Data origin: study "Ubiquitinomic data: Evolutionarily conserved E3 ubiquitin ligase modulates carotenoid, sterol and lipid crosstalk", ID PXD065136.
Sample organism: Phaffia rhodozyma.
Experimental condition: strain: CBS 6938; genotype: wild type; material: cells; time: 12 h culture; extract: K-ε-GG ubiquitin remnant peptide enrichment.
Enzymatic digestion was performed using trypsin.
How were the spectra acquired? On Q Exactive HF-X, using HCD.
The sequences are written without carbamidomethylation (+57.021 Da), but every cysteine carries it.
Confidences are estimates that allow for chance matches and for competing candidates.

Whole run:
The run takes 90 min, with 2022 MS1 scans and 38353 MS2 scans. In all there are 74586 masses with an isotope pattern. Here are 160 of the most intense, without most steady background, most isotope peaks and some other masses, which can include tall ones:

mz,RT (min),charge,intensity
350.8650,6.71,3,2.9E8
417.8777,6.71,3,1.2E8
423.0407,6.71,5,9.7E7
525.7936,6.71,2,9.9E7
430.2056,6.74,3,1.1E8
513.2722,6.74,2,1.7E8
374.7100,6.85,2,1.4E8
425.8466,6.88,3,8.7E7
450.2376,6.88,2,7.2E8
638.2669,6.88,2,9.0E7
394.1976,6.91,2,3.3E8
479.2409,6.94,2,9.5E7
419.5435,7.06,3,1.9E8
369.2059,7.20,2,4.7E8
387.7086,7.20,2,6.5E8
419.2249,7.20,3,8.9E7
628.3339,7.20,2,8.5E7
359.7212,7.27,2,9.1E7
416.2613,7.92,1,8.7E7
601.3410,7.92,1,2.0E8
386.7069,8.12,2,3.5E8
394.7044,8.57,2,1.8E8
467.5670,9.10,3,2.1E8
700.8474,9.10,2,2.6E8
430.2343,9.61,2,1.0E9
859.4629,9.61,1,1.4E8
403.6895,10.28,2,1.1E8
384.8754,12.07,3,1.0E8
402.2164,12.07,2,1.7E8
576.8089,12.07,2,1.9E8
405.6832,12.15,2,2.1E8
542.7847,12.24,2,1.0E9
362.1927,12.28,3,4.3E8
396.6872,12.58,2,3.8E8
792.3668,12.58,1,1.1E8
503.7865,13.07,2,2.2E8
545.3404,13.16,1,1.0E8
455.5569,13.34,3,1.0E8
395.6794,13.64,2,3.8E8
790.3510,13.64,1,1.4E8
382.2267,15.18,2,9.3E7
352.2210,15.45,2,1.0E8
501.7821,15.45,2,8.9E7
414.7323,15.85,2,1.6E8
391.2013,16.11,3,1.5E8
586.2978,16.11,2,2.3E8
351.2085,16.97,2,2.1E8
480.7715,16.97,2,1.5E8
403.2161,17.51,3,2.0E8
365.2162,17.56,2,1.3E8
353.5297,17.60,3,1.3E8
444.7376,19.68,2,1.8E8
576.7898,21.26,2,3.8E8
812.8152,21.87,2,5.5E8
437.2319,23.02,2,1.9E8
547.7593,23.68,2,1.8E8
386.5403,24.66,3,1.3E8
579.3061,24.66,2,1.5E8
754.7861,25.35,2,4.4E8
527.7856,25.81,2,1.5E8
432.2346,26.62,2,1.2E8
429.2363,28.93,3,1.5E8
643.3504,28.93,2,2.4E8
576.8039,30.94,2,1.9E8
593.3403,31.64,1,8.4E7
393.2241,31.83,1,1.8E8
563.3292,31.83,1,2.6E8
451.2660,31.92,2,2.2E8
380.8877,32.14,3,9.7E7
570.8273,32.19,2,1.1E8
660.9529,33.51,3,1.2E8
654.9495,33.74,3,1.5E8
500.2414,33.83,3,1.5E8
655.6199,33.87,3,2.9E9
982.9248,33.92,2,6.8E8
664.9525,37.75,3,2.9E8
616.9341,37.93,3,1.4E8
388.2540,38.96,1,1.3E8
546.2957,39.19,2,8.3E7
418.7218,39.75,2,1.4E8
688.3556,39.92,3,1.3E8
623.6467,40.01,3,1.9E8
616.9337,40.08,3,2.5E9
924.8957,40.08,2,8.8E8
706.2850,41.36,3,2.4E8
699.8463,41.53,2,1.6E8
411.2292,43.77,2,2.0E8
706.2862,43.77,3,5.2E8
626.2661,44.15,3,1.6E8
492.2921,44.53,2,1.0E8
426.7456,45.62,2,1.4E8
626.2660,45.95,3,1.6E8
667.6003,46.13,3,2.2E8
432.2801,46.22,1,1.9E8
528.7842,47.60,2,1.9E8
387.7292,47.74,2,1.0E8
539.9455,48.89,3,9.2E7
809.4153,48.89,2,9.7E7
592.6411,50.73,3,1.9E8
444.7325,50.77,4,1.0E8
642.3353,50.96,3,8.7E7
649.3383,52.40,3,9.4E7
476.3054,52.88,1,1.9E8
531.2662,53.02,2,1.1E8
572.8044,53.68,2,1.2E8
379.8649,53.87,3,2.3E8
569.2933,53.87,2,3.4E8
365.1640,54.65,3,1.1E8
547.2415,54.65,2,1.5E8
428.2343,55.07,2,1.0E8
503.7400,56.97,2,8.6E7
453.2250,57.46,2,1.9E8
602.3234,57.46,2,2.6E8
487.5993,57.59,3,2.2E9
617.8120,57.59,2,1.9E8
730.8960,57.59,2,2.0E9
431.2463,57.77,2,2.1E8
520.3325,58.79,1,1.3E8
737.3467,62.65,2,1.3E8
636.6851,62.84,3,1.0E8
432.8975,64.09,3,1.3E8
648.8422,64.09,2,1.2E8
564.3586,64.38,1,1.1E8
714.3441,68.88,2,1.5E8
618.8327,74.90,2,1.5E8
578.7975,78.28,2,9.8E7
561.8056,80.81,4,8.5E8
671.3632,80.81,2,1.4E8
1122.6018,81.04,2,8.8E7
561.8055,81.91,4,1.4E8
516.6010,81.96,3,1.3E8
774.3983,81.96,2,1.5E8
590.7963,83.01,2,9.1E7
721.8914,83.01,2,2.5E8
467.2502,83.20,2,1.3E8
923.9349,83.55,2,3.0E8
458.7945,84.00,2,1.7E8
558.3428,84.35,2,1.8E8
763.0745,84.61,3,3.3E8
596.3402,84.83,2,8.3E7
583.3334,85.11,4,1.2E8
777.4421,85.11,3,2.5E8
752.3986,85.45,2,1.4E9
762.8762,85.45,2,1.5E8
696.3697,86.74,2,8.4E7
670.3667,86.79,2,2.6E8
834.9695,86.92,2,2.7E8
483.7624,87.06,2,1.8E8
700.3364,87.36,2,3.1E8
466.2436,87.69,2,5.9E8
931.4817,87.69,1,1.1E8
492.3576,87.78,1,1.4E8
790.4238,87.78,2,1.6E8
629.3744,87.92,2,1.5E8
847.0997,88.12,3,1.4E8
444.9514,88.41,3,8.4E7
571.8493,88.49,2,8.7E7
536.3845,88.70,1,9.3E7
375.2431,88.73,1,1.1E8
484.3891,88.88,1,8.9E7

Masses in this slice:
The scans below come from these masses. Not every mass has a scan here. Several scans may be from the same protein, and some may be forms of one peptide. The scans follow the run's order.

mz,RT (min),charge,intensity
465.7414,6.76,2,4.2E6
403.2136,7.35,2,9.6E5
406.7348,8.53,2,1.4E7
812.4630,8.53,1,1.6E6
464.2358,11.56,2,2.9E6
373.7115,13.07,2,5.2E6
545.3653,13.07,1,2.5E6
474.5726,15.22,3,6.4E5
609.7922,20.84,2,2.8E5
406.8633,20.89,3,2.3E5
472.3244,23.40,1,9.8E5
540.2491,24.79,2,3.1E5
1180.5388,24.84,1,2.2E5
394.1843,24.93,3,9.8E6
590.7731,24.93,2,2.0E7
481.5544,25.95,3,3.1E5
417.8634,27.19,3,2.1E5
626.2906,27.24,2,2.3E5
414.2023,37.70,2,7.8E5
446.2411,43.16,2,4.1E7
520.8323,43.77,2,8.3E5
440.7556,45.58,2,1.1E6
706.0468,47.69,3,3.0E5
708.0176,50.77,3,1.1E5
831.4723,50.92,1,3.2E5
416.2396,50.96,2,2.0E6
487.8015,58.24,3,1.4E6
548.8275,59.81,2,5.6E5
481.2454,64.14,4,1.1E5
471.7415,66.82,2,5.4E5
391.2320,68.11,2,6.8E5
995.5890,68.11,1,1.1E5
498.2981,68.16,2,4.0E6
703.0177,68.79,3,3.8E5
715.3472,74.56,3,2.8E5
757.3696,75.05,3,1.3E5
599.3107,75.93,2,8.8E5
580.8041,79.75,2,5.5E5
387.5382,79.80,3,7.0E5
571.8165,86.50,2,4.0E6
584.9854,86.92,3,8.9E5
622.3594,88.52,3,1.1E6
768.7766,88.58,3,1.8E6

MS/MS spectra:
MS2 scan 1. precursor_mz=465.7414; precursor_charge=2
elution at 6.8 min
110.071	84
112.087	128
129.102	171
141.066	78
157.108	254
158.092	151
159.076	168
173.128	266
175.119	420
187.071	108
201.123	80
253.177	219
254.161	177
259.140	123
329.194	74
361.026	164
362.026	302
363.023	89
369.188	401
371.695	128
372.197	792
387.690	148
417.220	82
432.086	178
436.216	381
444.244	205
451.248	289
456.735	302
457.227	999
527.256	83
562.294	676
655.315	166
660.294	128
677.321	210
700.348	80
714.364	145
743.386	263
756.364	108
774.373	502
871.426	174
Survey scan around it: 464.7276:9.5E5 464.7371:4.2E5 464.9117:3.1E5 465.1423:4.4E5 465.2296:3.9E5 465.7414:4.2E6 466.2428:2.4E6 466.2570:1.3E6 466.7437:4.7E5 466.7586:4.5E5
Leading candidate: RPDASQTR (prob. 99%)
Assignments: imm R-NH3 = 112.087, internal AS-H2O = 141.066, y1-H2O+ = 157.108, y1-NH3+ = 158.092, internal AS = 159.076, y1+ = 175.119, internal DA = 187.071, b2+ = 254.161, y2-NH3+ = 259.140, b3+ = 369.188, y7++ = 387.690, parent-H2O++ = 456.735, parent-NH3++ = 457.227, b5+ = 527.256, y5+ = 562.294, b6+ = 655.315, y6-NH3+ = 660.294, y6+ = 677.321, b7+ = 756.364, y7+ = 774.373

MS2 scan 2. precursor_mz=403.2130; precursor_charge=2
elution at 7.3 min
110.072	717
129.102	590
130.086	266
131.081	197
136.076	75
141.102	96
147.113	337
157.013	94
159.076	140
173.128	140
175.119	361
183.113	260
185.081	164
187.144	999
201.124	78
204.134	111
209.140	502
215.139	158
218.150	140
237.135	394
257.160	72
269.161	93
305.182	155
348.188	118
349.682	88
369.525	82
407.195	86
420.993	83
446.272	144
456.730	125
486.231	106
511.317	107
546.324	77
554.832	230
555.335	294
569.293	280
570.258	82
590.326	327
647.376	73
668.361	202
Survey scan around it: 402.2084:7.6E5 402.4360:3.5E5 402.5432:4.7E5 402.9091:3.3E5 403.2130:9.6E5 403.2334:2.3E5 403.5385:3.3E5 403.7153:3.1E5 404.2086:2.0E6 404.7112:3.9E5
Leading candidate: HVTYSAK (prob. 99%)
Assignments: imm H = 110.072, y1-H2O+ = 129.102, y1-NH3+ = 130.086, imm Y = 136.076, y1+ = 147.113, y2-NH3+ = 201.124, a2+ = 209.140, y2+ = 218.150, b2+ = 237.135, y3+ = 305.182, y5+ = 569.293, y6+ = 668.361

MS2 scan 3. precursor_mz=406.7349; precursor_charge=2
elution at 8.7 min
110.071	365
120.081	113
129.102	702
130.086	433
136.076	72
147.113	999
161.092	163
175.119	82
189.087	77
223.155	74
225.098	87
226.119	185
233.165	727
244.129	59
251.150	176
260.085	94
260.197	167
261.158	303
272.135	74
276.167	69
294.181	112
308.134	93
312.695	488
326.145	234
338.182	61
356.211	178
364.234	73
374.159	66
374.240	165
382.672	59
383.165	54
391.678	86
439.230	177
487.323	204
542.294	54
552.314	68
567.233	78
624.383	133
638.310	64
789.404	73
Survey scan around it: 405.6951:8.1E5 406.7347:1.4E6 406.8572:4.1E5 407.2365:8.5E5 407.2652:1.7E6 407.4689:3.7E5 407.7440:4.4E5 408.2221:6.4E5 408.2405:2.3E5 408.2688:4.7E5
Leading candidate: TSHLINK (prob. 99%)
Assignments: imm H = 110.071, y1-H2O+ = 129.102, y1-NH3+ = 130.086, y1+ = 147.113, a2+ = 161.092, b2+ = 189.087, internal HL-CO = 223.155, internal SH = 225.098, y2-NH3+ = 244.129, internal HL = 251.150, y2+ = 261.158, b3-H2O+ = 308.134, y5++ = 312.695, b3+ = 326.145, internal SHL = 338.182, y6++ = 356.211, internal HLI = 364.234, y3+ = 374.240, b4+ = 439.230, y4+ = 487.323, b5+ = 552.314, y5+ = 624.383

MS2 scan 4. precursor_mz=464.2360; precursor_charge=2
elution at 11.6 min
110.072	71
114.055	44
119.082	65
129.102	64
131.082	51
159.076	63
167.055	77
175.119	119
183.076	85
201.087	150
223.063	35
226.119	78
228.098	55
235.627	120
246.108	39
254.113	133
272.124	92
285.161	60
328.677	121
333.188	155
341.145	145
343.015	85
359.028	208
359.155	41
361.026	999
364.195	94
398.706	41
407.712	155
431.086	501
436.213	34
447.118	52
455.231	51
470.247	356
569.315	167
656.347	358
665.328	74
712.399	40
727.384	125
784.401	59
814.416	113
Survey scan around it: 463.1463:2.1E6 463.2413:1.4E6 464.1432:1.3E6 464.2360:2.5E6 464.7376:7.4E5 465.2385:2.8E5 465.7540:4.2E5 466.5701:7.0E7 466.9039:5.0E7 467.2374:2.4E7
Leading candidate: [Acetyl]-ASASVHSAR (prob. 99%)
Assignments: imm H = 110.072, b1+ = 114.055, internal SA-CO = 131.082, internal SA = 159.076, y1+ = 175.119, b2-H2O+ = 183.076, b2+ = 201.087, internal SAS-H2O = 228.098, y4++ = 235.627, internal SAS = 246.108, b3-H2O+ = 254.113, b3+ = 272.124, y5++ = 285.161, y6++ = 328.677, y3+ = 333.188, b4-H2O+ = 341.145, b4+ = 359.155, y7++ = 364.195, y8-H2O++ = 398.706, y8++ = 407.712, parent-H2O++ = 455.231, y4+ = 470.247, y5+ = 569.315, y6+ = 656.347, y7+ = 727.384, y8+ = 814.416

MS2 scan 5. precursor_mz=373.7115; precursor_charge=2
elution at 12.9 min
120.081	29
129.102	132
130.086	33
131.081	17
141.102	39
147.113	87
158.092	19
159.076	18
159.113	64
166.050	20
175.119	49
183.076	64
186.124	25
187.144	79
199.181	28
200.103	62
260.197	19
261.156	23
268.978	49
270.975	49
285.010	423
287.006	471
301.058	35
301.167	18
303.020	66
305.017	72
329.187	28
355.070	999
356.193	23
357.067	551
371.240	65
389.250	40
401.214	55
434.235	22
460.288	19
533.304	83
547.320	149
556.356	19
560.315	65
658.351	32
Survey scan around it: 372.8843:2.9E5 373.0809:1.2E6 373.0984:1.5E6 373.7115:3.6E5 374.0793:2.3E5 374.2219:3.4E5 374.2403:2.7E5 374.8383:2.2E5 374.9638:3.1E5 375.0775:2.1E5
Leading candidate: AAGSK[GG]AK (prob. 35%)
Assignments: y1-H2O+ = 129.102, y1-NH3+ = 130.086, y1+ = 147.113, b3+ = 200.103, y6-H2O++ = 329.187, y3+ = 460.288, y4+ = 547.320, y6-NH3+ = 658.351

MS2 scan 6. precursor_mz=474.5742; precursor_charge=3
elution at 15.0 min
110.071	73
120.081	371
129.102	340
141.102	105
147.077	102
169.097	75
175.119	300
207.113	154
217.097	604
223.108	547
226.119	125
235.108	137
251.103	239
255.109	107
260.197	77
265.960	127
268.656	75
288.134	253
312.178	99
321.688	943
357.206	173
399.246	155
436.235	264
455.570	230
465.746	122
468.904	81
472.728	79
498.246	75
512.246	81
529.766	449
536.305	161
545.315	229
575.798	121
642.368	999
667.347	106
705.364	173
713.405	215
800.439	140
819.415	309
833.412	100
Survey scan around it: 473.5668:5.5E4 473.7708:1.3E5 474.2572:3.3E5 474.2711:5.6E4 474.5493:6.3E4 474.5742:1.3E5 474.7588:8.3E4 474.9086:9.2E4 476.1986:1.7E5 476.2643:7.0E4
Leading candidate: SYLPQQQQHHR (prob. 99%)
Assignments: imm H = 110.071, y1+ = 175.119, a2+ = 223.108, b2+ = 251.103, y2+ = 312.178, y7-NH3++ = 472.728, y8++ = 529.766, y6+ = 833.412

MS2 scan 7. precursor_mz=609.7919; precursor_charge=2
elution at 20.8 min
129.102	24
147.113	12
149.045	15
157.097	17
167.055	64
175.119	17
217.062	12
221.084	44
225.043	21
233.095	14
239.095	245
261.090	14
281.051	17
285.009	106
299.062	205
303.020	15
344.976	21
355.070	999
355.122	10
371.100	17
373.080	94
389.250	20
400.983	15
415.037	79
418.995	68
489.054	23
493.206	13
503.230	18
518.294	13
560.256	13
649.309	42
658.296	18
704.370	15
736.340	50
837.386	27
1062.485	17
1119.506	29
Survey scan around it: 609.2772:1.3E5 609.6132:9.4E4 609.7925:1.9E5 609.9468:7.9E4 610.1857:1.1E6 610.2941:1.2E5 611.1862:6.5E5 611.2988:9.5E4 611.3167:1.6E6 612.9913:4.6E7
Leading candidate: VGGGDEWEK[GG]K (prob. 90%)
Assignments: a2+ = 129.102, y1+ = 147.113, b2+ = 157.097, y2+ = 389.250, y7++ = 503.230, y3+ = 518.294, y9++ = 560.256, y4+ = 704.370, y8+ = 1062.485, y9+ = 1119.506

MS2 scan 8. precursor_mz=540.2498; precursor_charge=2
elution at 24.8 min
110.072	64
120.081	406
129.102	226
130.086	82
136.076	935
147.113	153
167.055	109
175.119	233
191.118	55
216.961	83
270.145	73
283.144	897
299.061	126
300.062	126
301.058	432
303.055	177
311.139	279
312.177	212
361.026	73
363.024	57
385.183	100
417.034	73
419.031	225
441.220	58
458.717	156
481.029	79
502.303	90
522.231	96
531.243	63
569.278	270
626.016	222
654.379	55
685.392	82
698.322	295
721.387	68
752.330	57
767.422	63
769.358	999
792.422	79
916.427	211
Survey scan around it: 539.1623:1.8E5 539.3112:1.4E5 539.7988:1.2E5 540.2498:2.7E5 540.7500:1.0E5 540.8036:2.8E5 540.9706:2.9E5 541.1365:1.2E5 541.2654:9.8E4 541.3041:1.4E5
Leading candidate: YFAEQEHR (prob. 99%)
Assignments: imm H = 110.072, imm F = 120.081, imm Y = 136.076, y1+ = 175.119, a2+ = 283.144, b2+ = 311.139, y2+ = 312.177, y6++ = 385.183, y3+ = 441.220, y7++ = 458.717, parent-H2O++ = 531.243, y4+ = 569.278, y5+ = 698.322, y6-NH3+ = 752.330, y6+ = 769.358, y7+ = 916.427

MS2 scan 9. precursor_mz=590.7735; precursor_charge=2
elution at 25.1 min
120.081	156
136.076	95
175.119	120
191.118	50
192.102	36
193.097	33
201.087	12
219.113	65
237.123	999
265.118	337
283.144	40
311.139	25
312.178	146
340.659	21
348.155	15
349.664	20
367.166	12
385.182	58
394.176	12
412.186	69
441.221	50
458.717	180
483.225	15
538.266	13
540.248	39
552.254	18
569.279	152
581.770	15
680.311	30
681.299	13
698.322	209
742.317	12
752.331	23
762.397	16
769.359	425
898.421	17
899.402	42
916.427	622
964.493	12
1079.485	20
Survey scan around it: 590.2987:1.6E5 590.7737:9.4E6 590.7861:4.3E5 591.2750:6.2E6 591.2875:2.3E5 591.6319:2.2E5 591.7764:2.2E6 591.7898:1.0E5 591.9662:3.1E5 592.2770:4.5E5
Relative to scan 8, this peptide measures about 101.05 Da heavier. Shared peaks include scan 8's y2+, y3+, y4+, y5+, y6+, y6++, y7+ and y7++. Moved by the same mass: scan 8's b2+ to 412.186 (b3+ here).
Leading candidate: TYFAEQEHR (prob. 99%)
Assignments: imm F = 120.081, imm Y = 136.076, y1+ = 175.119, internal FA-CO = 191.118, internal AE = 201.087, internal FA = 219.113, a2+ = 237.123, b2+ = 265.118, internal YF-CO = 283.144, internal YF = 311.139, y2+ = 312.178, y5-H2O++ = 340.659, internal FAE = 348.155, y5++ = 349.664, y6++ = 385.182, b3-H2O+ = 394.176, b3+ = 412.186, y3+ = 441.221, y7++ = 458.717, b4+ = 483.225, y8++ = 540.248, y4-NH3+ = 552.254, y4+ = 569.279, parent-H2O++ = 581.770, y5-H2O+ = 680.311, y5-NH3+ = 681.299, y5+ = 698.322, y6-NH3+ = 752.331, y6+ = 769.359, y7-H2O+ = 898.421, y7-NH3+ = 899.402, y7+ = 916.427, y8+ = 1079.485

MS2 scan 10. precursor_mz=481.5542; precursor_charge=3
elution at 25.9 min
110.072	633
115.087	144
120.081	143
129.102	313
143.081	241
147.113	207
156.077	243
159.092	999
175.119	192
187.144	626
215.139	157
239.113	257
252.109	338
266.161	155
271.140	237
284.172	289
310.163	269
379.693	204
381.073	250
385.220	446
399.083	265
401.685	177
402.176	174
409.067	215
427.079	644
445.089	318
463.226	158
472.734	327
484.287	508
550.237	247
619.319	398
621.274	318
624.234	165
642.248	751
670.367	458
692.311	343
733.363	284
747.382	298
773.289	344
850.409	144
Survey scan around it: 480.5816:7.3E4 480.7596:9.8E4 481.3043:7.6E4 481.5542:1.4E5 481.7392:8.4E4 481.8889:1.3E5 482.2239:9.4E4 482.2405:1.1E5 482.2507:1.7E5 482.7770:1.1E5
Leading candidate: HNTSSDMWVTHK (prob. 99%)
Assignments: imm H = 110.072, y1-H2O+ = 129.102, y1+ = 147.113, imm W = 159.092, b2+ = 252.109, y2-H2O+ = 266.161, y2+ = 284.172, y3+ = 385.220, y4+ = 484.287, b6-H2O+ = 624.234, b6+ = 642.248, y5+ = 670.367, b7+ = 773.289

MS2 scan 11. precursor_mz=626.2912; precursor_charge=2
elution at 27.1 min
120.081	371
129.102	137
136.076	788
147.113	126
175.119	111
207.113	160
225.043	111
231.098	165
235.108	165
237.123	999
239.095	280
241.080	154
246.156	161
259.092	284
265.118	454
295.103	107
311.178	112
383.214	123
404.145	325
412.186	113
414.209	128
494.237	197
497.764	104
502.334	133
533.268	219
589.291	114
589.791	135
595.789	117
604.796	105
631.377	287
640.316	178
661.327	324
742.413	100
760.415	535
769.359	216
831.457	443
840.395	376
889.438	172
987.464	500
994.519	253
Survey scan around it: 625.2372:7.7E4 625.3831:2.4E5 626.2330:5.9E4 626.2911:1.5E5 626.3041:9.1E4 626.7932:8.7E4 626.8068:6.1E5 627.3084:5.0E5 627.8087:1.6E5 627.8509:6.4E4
Relative to scan 9, the neutral mass is about 71.04 Da heavier. The peaks in common include scan 9's b2+ and b3+. Moved by the same mass: scan 9's y1+ to 246.156 (y2+ here), y2+ to 383.214 (y3+ here), y4+ to 640.316 (y5+ here), y5+ to 769.359 (y6+ here), y6+ to 840.395 (y7+ here).
Leading candidate: TYFAEQEHRA (prob. 99%)
Assignments: imm F = 120.081, imm Y = 136.076, a2+ = 237.123, y2+ = 246.156, b2+ = 265.118, y3+ = 383.214, b3+ = 412.186, y8++ = 494.237, y5+ = 640.316, y6+ = 769.359, y7+ = 840.395, y8+ = 987.464

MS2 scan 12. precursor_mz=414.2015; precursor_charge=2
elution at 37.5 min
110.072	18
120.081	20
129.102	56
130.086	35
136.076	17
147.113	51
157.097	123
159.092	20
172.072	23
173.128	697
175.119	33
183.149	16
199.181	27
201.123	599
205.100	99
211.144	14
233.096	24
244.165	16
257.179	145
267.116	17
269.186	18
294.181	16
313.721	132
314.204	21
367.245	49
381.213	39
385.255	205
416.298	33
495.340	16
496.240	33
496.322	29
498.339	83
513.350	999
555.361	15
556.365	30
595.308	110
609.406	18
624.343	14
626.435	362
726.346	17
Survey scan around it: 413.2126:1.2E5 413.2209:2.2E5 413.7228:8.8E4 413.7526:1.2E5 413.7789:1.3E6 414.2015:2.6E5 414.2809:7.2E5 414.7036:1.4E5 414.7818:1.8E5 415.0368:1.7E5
Leading candidate: TMVDSFK (prob. 90%)
Assignments: imm F = 120.081, y1-H2O+ = 129.102, y1-NH3+ = 130.086, y1+ = 147.113, a2+ = 205.100, b2+ = 233.096, y2+ = 294.181, y3+ = 381.213, y4+ = 496.240, y5+ = 595.308, y6+ = 726.346

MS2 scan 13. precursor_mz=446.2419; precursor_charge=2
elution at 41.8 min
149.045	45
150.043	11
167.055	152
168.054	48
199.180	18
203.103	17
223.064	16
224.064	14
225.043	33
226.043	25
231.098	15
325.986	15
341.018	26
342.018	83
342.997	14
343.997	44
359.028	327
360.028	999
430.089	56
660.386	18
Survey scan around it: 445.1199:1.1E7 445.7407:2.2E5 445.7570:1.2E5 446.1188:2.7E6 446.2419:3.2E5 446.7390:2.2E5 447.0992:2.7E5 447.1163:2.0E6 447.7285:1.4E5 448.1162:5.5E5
Leading candidate: none found

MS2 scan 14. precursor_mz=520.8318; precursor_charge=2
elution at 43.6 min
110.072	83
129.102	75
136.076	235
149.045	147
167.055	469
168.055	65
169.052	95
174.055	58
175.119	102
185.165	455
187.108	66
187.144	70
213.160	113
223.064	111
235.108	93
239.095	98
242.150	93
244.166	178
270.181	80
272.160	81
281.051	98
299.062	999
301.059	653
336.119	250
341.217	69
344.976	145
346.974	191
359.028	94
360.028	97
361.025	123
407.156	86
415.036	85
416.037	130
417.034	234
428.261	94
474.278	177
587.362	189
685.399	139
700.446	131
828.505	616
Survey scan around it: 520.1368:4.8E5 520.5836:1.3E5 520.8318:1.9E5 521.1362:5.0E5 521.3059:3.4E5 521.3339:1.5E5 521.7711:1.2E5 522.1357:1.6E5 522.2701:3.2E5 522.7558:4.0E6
Leading candidate: VIGALLGK[GG]R (prob. 99%)
Assignments: y1+ = 175.119, a2+ = 185.165, b2+ = 213.160, internal IGA = 242.150, b3+ = 270.181, b4+ = 341.217, y3+ = 474.278, y4+ = 587.362, y5+ = 700.446, y7+ = 828.505

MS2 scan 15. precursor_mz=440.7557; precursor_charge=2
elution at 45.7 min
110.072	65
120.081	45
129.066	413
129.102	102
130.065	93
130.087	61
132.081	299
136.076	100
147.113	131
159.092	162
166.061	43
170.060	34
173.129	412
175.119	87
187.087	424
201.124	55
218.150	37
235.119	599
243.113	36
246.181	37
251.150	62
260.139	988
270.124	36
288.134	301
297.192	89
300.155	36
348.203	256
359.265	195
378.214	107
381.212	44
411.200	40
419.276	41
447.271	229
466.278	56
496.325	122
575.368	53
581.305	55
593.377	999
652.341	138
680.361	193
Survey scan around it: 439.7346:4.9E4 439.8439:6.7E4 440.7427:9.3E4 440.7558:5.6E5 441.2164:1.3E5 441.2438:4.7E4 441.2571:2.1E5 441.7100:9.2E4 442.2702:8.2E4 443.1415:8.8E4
Leading candidate: TWPHLVK (prob. 99%)
Assignments: imm H = 110.072, y1-H2O+ = 129.102, y1-NH3+ = 130.087, y1+ = 147.113, imm W = 159.092, internal PH = 235.119, y2+ = 246.181, internal HL = 251.150, a2+ = 260.139, b2-H2O+ = 270.124, b2+ = 288.134, y5++ = 297.192, internal PHL = 348.203, y3+ = 359.265, internal PHLV = 447.271, y4+ = 496.325, y5+ = 593.377

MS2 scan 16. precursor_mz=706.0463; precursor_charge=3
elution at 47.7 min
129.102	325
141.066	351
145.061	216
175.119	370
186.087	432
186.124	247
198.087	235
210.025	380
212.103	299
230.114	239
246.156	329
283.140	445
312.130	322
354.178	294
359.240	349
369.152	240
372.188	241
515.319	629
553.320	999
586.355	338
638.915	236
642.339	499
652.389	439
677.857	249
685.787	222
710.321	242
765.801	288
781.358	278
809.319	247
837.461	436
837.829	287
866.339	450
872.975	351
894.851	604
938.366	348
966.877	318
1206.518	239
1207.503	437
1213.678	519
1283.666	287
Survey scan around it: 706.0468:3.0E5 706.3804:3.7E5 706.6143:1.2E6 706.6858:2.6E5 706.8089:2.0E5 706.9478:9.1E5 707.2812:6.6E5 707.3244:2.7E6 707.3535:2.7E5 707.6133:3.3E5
Leading candidate: GATAAATSSGKPSTSAALAPLASK (prob. 90%)
Assignments: y1-H2O+ = 129.102, b3-H2O+ = 212.103, b3+ = 230.114, b4-H2O+ = 283.140, b5-H2O+ = 354.178, b5+ = 372.188, y5+ = 515.319, y6+ = 586.355, y18++ = 837.461, y19++ = 872.975, y13+ = 1213.678

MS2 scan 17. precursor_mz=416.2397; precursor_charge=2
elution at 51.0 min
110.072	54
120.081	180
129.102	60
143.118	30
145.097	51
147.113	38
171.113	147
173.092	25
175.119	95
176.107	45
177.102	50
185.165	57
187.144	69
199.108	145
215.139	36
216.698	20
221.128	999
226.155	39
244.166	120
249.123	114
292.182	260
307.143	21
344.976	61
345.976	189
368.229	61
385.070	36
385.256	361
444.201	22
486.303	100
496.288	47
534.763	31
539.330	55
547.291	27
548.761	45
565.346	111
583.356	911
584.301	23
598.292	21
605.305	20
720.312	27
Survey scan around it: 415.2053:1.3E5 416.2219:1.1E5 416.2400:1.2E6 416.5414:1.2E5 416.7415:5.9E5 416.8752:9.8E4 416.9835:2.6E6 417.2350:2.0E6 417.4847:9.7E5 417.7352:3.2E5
Leading candidate: TFPTPLR (prob. 90%)
Assignments: imm F = 120.081, internal PT-CO = 171.113, y1+ = 175.119, internal PT = 199.108, a2+ = 221.128, b2+ = 249.123, y5++ = 292.182, y3-NH3+ = 368.229, y3+ = 385.256, y4+ = 486.303, y5-H2O+ = 565.346, y5+ = 583.356

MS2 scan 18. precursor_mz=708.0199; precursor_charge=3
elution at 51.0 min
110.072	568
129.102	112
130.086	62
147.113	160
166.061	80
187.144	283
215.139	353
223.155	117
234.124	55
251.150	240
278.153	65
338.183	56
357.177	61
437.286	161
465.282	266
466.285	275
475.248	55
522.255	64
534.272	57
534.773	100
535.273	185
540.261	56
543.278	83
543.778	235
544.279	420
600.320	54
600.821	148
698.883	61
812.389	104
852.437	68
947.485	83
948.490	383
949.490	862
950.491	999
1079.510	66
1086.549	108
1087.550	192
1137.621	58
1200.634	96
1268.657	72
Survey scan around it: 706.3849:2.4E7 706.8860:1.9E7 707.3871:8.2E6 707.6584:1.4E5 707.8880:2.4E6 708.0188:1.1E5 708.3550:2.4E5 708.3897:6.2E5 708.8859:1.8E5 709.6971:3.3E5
Leading candidate: not identified

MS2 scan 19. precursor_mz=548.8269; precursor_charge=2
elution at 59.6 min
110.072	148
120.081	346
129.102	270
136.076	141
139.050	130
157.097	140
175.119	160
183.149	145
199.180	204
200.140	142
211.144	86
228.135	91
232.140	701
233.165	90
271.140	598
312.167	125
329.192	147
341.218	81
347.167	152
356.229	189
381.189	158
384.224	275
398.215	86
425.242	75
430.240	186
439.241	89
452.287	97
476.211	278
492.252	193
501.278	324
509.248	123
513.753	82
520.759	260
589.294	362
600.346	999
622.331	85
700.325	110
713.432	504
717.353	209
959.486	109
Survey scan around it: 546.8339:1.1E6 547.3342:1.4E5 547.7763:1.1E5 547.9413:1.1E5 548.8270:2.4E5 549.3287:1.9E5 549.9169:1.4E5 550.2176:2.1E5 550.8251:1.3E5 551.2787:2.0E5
Leading candidate: GVNLIVATPGR (prob. 99%)
Assignments: a2+ = 129.102, b2+ = 157.097, y1+ = 175.119, internal NL-CO = 200.140, internal NL = 228.135, y2+ = 232.140, b3+ = 271.140, y3-NH3+ = 312.167, y3+ = 329.192, internal NLI = 341.218, a4+ = 356.229, b4+ = 384.224, y4+ = 430.240, y5+ = 501.278, y6+ = 600.346, y7+ = 713.432

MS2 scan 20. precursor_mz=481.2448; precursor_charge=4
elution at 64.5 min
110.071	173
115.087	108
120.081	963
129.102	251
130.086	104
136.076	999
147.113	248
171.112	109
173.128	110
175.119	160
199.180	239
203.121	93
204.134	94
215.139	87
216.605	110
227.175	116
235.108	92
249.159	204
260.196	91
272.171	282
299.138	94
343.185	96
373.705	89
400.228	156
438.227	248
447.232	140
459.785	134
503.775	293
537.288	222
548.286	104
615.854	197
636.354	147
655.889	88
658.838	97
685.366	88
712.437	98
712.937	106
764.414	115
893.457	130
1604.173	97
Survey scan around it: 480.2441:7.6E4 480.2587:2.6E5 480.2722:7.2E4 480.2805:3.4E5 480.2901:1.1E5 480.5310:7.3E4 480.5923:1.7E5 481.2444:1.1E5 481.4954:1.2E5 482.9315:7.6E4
Leading candidate: FSK[GG]EFYLEQVHQPR (prob. 99%)
Assignments: imm H = 110.071, imm F = 120.081, imm Y = 136.076, y1+ = 175.119, b2+ = 235.108, y2+ = 272.171, y3+ = 400.228, y7-H2O++ = 438.227, y7++ = 447.232, y8++ = 503.775, y4+ = 537.288, y5+ = 636.354, y10++ = 658.838, y6+ = 764.414, y7+ = 893.457

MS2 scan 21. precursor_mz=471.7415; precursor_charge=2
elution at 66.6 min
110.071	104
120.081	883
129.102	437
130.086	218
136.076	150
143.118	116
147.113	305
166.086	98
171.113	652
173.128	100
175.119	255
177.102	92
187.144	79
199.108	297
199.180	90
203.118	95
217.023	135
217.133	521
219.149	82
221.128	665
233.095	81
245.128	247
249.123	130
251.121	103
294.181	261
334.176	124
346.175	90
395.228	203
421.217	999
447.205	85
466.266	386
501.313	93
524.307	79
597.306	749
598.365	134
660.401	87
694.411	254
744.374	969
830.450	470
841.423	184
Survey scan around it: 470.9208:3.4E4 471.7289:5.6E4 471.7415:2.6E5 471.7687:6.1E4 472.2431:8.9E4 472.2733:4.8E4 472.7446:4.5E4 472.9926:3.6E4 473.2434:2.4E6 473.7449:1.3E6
Leading candidate: TPFMATFK (prob. 99%)
Assignments: imm F = 120.081, y1-H2O+ = 129.102, y1-NH3+ = 130.086, y1+ = 147.113, a2+ = 171.113, b2+ = 199.108, internal PF-CO = 217.133, internal TF-CO = 221.128, internal PF = 245.128, internal TF = 249.123, y2+ = 294.181, b3+ = 346.175, y3+ = 395.228, y7++ = 421.217, internal PFMA = 447.205, y4+ = 466.266, y5+ = 597.306, y6+ = 744.374, y7+ = 841.423

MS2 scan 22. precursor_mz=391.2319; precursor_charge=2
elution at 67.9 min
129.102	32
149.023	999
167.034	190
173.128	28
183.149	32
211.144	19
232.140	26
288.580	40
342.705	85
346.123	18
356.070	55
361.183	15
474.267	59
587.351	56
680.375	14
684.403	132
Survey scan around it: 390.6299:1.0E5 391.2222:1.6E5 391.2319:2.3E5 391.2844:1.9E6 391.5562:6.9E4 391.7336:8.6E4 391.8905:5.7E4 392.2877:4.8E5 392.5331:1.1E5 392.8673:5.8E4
Leading candidate: PPLLEGR (prob. 99%)
Assignments: y2+ = 232.140, y6++ = 342.705, y3+ = 361.183, y4+ = 474.267, y5+ = 587.351, y6+ = 684.403

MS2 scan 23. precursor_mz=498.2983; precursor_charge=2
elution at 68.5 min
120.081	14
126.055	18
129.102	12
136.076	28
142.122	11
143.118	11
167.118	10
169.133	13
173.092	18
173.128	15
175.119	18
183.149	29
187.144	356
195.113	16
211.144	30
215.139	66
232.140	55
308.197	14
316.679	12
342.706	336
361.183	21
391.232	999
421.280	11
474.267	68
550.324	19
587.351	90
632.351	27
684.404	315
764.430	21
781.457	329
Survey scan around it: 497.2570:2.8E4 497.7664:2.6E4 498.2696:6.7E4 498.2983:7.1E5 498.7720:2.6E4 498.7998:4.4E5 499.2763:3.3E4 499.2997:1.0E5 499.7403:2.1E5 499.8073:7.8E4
Against scan 22, this peptide measures about 214.13 Da heavier. Recurring here: scan 22's y2+, y3+, y4+, y5+, y6+ and y6++.
Leading candidate: TIPPLLEGR (prob. 99%)
Assignments: internal PP-CO = 167.118, y1+ = 175.119, internal IP-CO = 183.149, a2+ = 187.144, internal PP = 195.113, internal IP = 211.144, b2+ = 215.139, y2+ = 232.140, internal IPP = 308.197, y6++ = 342.706, y3+ = 361.183, y7++ = 391.232, internal IPPL = 421.280, y4+ = 474.267, internal PPLLE = 550.324, y5+ = 587.351, y6+ = 684.404, y7-NH3+ = 764.430, y7+ = 781.457

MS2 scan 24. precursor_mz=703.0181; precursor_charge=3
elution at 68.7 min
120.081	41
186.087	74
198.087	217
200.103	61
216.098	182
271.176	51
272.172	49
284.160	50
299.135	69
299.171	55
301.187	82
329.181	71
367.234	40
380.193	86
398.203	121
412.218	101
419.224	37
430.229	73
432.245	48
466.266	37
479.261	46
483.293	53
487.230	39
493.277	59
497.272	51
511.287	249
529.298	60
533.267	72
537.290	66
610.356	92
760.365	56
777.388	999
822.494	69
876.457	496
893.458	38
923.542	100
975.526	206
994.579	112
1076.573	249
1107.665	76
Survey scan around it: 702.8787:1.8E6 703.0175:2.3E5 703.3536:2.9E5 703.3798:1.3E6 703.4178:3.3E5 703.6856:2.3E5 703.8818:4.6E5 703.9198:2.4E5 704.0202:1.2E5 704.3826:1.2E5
Leading candidate: ANFSK[GG]EFYLEQVHQPR (prob. 45%)
Assignments: imm F = 120.081, b2+ = 186.087, y2+ = 272.172, y4+ = 537.290, y7+ = 893.458

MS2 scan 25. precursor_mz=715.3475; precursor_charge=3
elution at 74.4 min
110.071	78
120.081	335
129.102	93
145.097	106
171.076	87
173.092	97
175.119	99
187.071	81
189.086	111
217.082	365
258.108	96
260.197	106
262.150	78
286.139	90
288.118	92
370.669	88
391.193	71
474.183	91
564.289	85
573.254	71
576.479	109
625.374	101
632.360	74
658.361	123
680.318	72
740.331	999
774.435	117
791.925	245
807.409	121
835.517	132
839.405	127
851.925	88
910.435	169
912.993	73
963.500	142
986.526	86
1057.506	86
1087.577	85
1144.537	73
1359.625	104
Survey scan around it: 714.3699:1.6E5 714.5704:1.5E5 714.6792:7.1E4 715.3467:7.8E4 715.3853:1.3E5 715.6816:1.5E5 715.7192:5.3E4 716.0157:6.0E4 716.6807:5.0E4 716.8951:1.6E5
Leading candidate: TDAGEVVITNSFAVPHDESR (prob. 99%)
Assignments: imm H = 110.071, imm F = 120.081, y1+ = 175.119, internal DA = 187.071, a2+ = 189.086, b2+ = 217.082, internal AGE = 258.108, y2+ = 262.150, internal GEV = 286.139, b3+ = 288.118, y6++ = 370.669, y3+ = 391.193, b5+ = 474.183, b6+ = 573.254, y12++ = 680.318, y6+ = 740.331, y7+ = 839.405, y8+ = 910.435, y9+ = 1057.506, y10+ = 1144.537, y12+ = 1359.625

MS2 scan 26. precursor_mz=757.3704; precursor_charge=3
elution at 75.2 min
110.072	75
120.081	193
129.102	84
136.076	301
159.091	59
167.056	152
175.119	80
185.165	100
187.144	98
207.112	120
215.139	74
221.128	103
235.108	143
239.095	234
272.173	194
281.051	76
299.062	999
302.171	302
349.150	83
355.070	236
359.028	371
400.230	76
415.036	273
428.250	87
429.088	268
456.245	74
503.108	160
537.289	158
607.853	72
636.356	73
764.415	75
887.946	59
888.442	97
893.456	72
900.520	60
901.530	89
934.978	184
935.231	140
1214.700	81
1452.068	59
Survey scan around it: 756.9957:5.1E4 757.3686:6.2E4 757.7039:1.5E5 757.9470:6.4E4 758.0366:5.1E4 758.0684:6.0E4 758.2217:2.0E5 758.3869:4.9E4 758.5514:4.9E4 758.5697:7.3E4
Compared with scan 20, the neutral mass is about 348.14 Da heavier. The peaks in common include scan 20's y1+, y2+, y3+, y4+, y5+, y6+ and y7+.
Leading candidate: YANFSK[GG]EFYLEQVHQPR (prob. 99%)
Assignments: imm H = 110.072, imm F = 120.081, imm Y = 136.076, y1+ = 175.119, a2+ = 207.112, b2+ = 235.108, y2+ = 272.173, b3+ = 349.150, y3+ = 400.230, y4+ = 537.289, y5+ = 636.356, y6+ = 764.415, y13++ = 887.946, y13++ isotope = 888.442, y7+ = 893.456

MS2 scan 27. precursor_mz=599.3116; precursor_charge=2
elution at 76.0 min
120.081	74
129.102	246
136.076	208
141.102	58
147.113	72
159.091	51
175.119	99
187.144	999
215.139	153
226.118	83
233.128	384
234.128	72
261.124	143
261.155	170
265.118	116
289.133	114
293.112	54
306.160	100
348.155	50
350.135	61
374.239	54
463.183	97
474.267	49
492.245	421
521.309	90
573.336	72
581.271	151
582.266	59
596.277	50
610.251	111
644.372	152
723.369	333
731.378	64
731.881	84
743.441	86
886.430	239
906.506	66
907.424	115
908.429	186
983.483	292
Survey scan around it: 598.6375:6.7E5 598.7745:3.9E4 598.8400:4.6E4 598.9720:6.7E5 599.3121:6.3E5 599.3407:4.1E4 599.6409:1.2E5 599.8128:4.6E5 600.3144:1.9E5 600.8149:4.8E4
Leading candidate: TIPYSDFINK (prob. 99%)
Assignments: imm F = 120.081, y1-H2O+ = 129.102, imm Y = 136.076, y1+ = 147.113, a2+ = 187.144, b2+ = 215.139, internal PY-CO = 233.128, internal PY = 261.124, y2+ = 261.155, internal PYS = 348.155, internal SDF = 350.135, y3+ = 374.239, internal PYSD = 463.183, y8++ = 492.245, y4+ = 521.309, internal PYSDF = 610.251, y6+ = 723.369, y7+ = 886.430, y8+ = 983.483

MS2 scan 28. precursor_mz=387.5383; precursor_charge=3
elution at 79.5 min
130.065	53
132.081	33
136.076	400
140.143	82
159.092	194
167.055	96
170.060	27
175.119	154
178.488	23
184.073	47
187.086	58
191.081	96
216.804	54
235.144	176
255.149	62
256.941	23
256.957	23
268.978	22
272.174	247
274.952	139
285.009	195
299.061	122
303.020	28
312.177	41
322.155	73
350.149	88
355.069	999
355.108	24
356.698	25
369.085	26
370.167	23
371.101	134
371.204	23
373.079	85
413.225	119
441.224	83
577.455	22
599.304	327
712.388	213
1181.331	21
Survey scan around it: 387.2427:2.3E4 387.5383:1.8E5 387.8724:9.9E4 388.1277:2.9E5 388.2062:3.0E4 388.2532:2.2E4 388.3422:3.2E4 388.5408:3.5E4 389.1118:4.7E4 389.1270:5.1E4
Leading candidate: VYWIWTHR (prob. 99%)
Assignments: imm Y = 136.076, imm W = 159.092, y1+ = 175.119, a2+ = 235.144, y2+ = 312.177, y5++ = 356.698, y3+ = 413.225, y6-NH3++ = 441.224, y4+ = 599.304, y5+ = 712.388

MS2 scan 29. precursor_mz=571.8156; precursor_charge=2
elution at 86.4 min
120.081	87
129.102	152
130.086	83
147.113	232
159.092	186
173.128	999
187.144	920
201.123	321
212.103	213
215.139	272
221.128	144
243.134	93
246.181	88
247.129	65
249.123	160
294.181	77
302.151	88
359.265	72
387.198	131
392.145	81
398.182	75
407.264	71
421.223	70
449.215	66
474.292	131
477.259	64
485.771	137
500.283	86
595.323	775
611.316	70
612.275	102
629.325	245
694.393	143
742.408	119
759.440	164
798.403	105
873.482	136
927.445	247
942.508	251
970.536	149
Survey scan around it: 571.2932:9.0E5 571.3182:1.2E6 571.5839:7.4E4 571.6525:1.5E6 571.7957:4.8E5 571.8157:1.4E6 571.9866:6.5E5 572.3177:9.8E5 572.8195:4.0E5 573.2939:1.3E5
Leading candidate: TVTFVPGFFK (prob. 99%)
Assignments: imm F = 120.081, y1-H2O+ = 129.102, y1-NH3+ = 130.086, y1+ = 147.113, a2+ = 173.128, b2+ = 201.123, y2+ = 294.181, internal PGF = 302.151, internal PGFF = 449.215, y5+ = 595.323, y6+ = 694.393, y8+ = 942.508

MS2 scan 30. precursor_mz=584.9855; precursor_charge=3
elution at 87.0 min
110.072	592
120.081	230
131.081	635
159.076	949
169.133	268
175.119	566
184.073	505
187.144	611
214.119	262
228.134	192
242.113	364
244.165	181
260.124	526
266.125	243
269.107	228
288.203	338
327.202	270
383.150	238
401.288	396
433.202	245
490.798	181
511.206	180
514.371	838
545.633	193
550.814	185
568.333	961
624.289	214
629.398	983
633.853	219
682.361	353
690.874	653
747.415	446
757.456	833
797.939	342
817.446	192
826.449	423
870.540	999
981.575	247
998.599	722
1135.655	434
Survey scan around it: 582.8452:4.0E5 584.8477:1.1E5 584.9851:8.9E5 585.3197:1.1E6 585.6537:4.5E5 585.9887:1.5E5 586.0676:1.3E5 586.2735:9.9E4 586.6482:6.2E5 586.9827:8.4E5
Leading candidate: TGTINMHQLQDLLLR (prob. 99%)
Assignments: imm H = 110.072, a2+ = 131.081, b2+ = 159.076, y1+ = 175.119, internal IN = 228.134, b3-H2O+ = 242.113, b3+ = 260.124, internal HQ = 266.125, internal MH = 269.107, y2+ = 288.203, internal NMH = 383.150, y3+ = 401.288, b8-H2O++ = 433.202, y8-H2O++ = 490.798, internal NMHQ = 511.206, y4+ = 514.371, y9++ = 568.333, y5+ = 629.398, y10++ = 633.853, y11-NH3++ = 682.361, y11++ = 690.874, y12++ = 747.415, y6+ = 757.456, y13++ = 797.939, y14-H2O++ = 817.446, y14++ = 826.449, y7+ = 870.540, y8-NH3+ = 981.575, y8+ = 998.599, y9+ = 1135.655

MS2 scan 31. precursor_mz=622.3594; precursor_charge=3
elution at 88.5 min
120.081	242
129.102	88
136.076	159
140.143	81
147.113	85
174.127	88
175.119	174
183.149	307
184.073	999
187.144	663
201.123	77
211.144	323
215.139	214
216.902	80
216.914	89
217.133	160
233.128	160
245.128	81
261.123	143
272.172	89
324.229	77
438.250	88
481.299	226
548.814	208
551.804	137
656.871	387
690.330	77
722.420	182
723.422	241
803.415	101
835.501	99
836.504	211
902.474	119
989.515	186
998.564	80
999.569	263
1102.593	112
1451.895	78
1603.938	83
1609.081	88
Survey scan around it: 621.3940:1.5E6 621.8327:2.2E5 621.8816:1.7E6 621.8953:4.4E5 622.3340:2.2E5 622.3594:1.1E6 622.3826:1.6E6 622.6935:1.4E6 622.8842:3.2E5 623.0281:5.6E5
Leading candidate: TLQPLPLLSVLNHYTR (prob. 99%)
Assignments: imm Y = 136.076, y1+ = 175.119, a2+ = 187.144, b2+ = 215.139, internal LPL = 324.229, y9++ = 551.804, y11++ = 656.871, y5+ = 690.330, y6+ = 803.415, y8+ = 989.515, y9+ = 1102.593

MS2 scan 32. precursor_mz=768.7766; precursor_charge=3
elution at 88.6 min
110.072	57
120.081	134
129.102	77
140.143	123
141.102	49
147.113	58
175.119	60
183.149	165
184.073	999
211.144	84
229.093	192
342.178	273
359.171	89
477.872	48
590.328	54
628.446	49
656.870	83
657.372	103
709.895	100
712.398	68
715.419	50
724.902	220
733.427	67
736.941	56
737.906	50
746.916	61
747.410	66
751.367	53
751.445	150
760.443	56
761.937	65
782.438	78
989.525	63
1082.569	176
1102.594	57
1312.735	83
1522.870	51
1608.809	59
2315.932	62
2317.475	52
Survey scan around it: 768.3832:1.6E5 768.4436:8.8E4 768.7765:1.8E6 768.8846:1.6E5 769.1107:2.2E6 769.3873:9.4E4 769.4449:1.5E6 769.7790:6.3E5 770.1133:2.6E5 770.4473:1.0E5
Against scan 31, this peptide measures about 439.25 Da heavier. Shared peaks include scan 31's y1+, y8+, y9+ and y11++.
Leading candidate: APASLTLQPLPLLSVLNHYTR (prob. 90%)
Assignments: imm H = 110.072, a2+ = 141.102, y1+ = 175.119, y11++ = 656.870, y11++ isotope = 657.372, y13++ = 761.937, b8+ = 782.438, y8+ = 989.525, y9+ = 1102.594, y11+ = 1312.735, y13+ = 1522.870

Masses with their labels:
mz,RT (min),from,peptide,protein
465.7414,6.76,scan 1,RPDASQTR,Mov34-domain-containing protein (A0A0F7SNV5)
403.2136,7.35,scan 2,HVTYSAK,Fatty acid-2 hydroxylase (A0A0F7SLC0)
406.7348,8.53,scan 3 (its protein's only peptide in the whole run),TSHLINK,"26S proteasome regulatory complex, subunit RPN5/PSMD12 (A0A0F7SHH5) (rests on one peptide)"
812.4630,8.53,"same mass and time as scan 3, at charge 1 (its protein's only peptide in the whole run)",TSHLINK,"26S proteasome regulatory complex, subunit RPN5/PSMD12 (A0A0F7SHH5) (rests on one peptide)"
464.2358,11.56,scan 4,[Acetyl]-ASASVHSAR,Mov34-domain-containing protein (A0A0F7SNV5)
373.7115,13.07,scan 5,AAGSK[GG]AK (only a guess),"DNA topoisomerase 2 (A0A0F7SSL3), if the peptide is right"
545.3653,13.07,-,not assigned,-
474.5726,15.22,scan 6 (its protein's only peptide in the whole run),SYLPQQQQHHR,RING-type E3 ubiquitin transferase (A0A0F7SQK2) (rests on one peptide)
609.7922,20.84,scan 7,VGGGDEWEK[GG]K,Mov34-domain-containing protein (A0A0F7SNV5)
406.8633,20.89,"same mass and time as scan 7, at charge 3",VGGGDEWEK[GG]K,Mov34-domain-containing protein (A0A0F7SNV5)
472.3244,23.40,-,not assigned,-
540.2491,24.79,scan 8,YFAEQEHR,Mov34-domain-containing protein (A0A0F7SNV5)
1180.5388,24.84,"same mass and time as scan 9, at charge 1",TYFAEQEHR,Mov34-domain-containing protein (A0A0F7SNV5)
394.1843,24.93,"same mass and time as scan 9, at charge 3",TYFAEQEHR,Mov34-domain-containing protein (A0A0F7SNV5)
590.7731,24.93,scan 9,TYFAEQEHR,Mov34-domain-containing protein (A0A0F7SNV5)
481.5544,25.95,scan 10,HNTSSDMWVTHK,Fatty acid-2 hydroxylase (A0A0F7SLC0)
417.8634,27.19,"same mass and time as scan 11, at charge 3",TYFAEQEHRA,Mov34-domain-containing protein (A0A0F7SNV5)
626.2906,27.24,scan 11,TYFAEQEHRA,Mov34-domain-containing protein (A0A0F7SNV5)
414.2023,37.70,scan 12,TMVDSFK,HAT (Half-A-TPR) repeat-containing protein (A0A0F7SX66)
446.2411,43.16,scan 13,not assigned,-
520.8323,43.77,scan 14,VIGALLGK[GG]R,Mov34-domain-containing protein (A0A0F7SNV5)
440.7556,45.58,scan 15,TWPHLVK,1-phosphatidylinositol 4-kinase (A0A0F7SEV0)
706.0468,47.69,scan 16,GATAAATSSGKPSTSAALAPLASK,ATP-dependent RNA helicase (A0A0F7SG13)
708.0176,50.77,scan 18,not assigned,-
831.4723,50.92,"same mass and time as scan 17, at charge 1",TFPTPLR,HAT (Half-A-TPR) repeat-containing protein (A0A0F7SX66)
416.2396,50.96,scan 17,TFPTPLR,HAT (Half-A-TPR) repeat-containing protein (A0A0F7SX66)
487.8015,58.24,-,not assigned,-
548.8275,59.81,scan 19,GVNLIVATPGR,ATP-dependent RNA helicase (A0A0F7SG13)
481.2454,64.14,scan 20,FSK[GG]EFYLEQVHQPR,Fatty acid-2 hydroxylase (A0A0F7SLC0)
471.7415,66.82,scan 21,TPFMATFK,1-phosphatidylinositol 4-kinase (A0A0F7SEV0)
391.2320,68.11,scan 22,PPLLEGR,ATP-dependent RNA helicase (A0A0F7SG13)
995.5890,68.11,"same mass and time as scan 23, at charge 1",TIPPLLEGR,ATP-dependent RNA helicase (A0A0F7SG13)
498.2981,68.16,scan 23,TIPPLLEGR,ATP-dependent RNA helicase (A0A0F7SG13)
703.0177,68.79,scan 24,ANFSK[GG]EFYLEQVHQPR (only a guess),"Fatty acid-2 hydroxylase (A0A0F7SLC0), if the peptide is right"
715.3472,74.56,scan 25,TDAGEVVITNSFAVPHDESR,Mov34-domain-containing protein (A0A0F7SNV5)
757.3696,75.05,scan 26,YANFSK[GG]EFYLEQVHQPR,Fatty acid-2 hydroxylase (A0A0F7SLC0)
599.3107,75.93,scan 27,TIPYSDFINK,DNA topoisomerase 2 (A0A0F7SSL3)
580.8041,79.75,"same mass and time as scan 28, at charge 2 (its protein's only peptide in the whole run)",VYWIWTHR,Geranylgeranyl transferase type-2 subunit alpha (A0A0F7SRS4) (rests on one peptide)
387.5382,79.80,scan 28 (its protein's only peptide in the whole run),VYWIWTHR,Geranylgeranyl transferase type-2 subunit alpha (A0A0F7SRS4) (rests on one peptide)
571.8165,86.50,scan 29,TVTFVPGFFK,DNA topoisomerase 2 (A0A0F7SSL3)
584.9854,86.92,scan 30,TGTINMHQLQDLLLR,1-phosphatidylinositol 4-kinase (A0A0F7SEV0)
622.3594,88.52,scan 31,TLQPLPLLSVLNHYTR,Mov34-domain-containing protein (A0A0F7SNV5)
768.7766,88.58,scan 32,APASLTLQPLPLLSVLNHYTR,Mov34-domain-containing protein (A0A0F7SNV5)

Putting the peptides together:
- Scans 1, 4, 7, 8, 9, 11, 14, 25, 31 and 32: 10 peptides of Mov34-domain-containing protein (A0A0F7SNV5, Phaffia rhodozyma). These scans cover residues 2-78 and 233-242 of its 275 residues.
- Scans 2, 10, 20 and 26: 4 peptides of Fatty acid-2 hydroxylase (A0A0F7SLC0, Phaffia rhodozyma). These scans cover residues 20-31 and 133-156 of its 444 residues. Scan 24 may belong here too.
- Scans 12 and 17: 2 peptides of HAT (Half-A-TPR) repeat-containing protein (A0A0F7SX66, Phaffia rhodozyma). These scans cover residues 251-257 and 317-323 of its 672 residues.
- Scans 15, 21 and 30: 3 peptides of 1-phosphatidylinositol 4-kinase (A0A0F7SEV0, Phaffia rhodozyma). These scans cover residues 83-97, 394-400 and 656-663 of its 949 residues.
- Scans 16, 19, 22 and 23: 4 peptides of ATP-dependent RNA helicase (A0A0F7SG13, Phaffia rhodozyma). These scans cover residues 34-57, 139-147 and 231-241 of its 890 residues.
- Scans 27 and 29: 2 peptides of DNA topoisomerase 2 (A0A0F7SSL3, Phaffia rhodozyma). These scans cover residues 152-161 and 765-774 of its 1501 residues. Scan 5 may belong here too.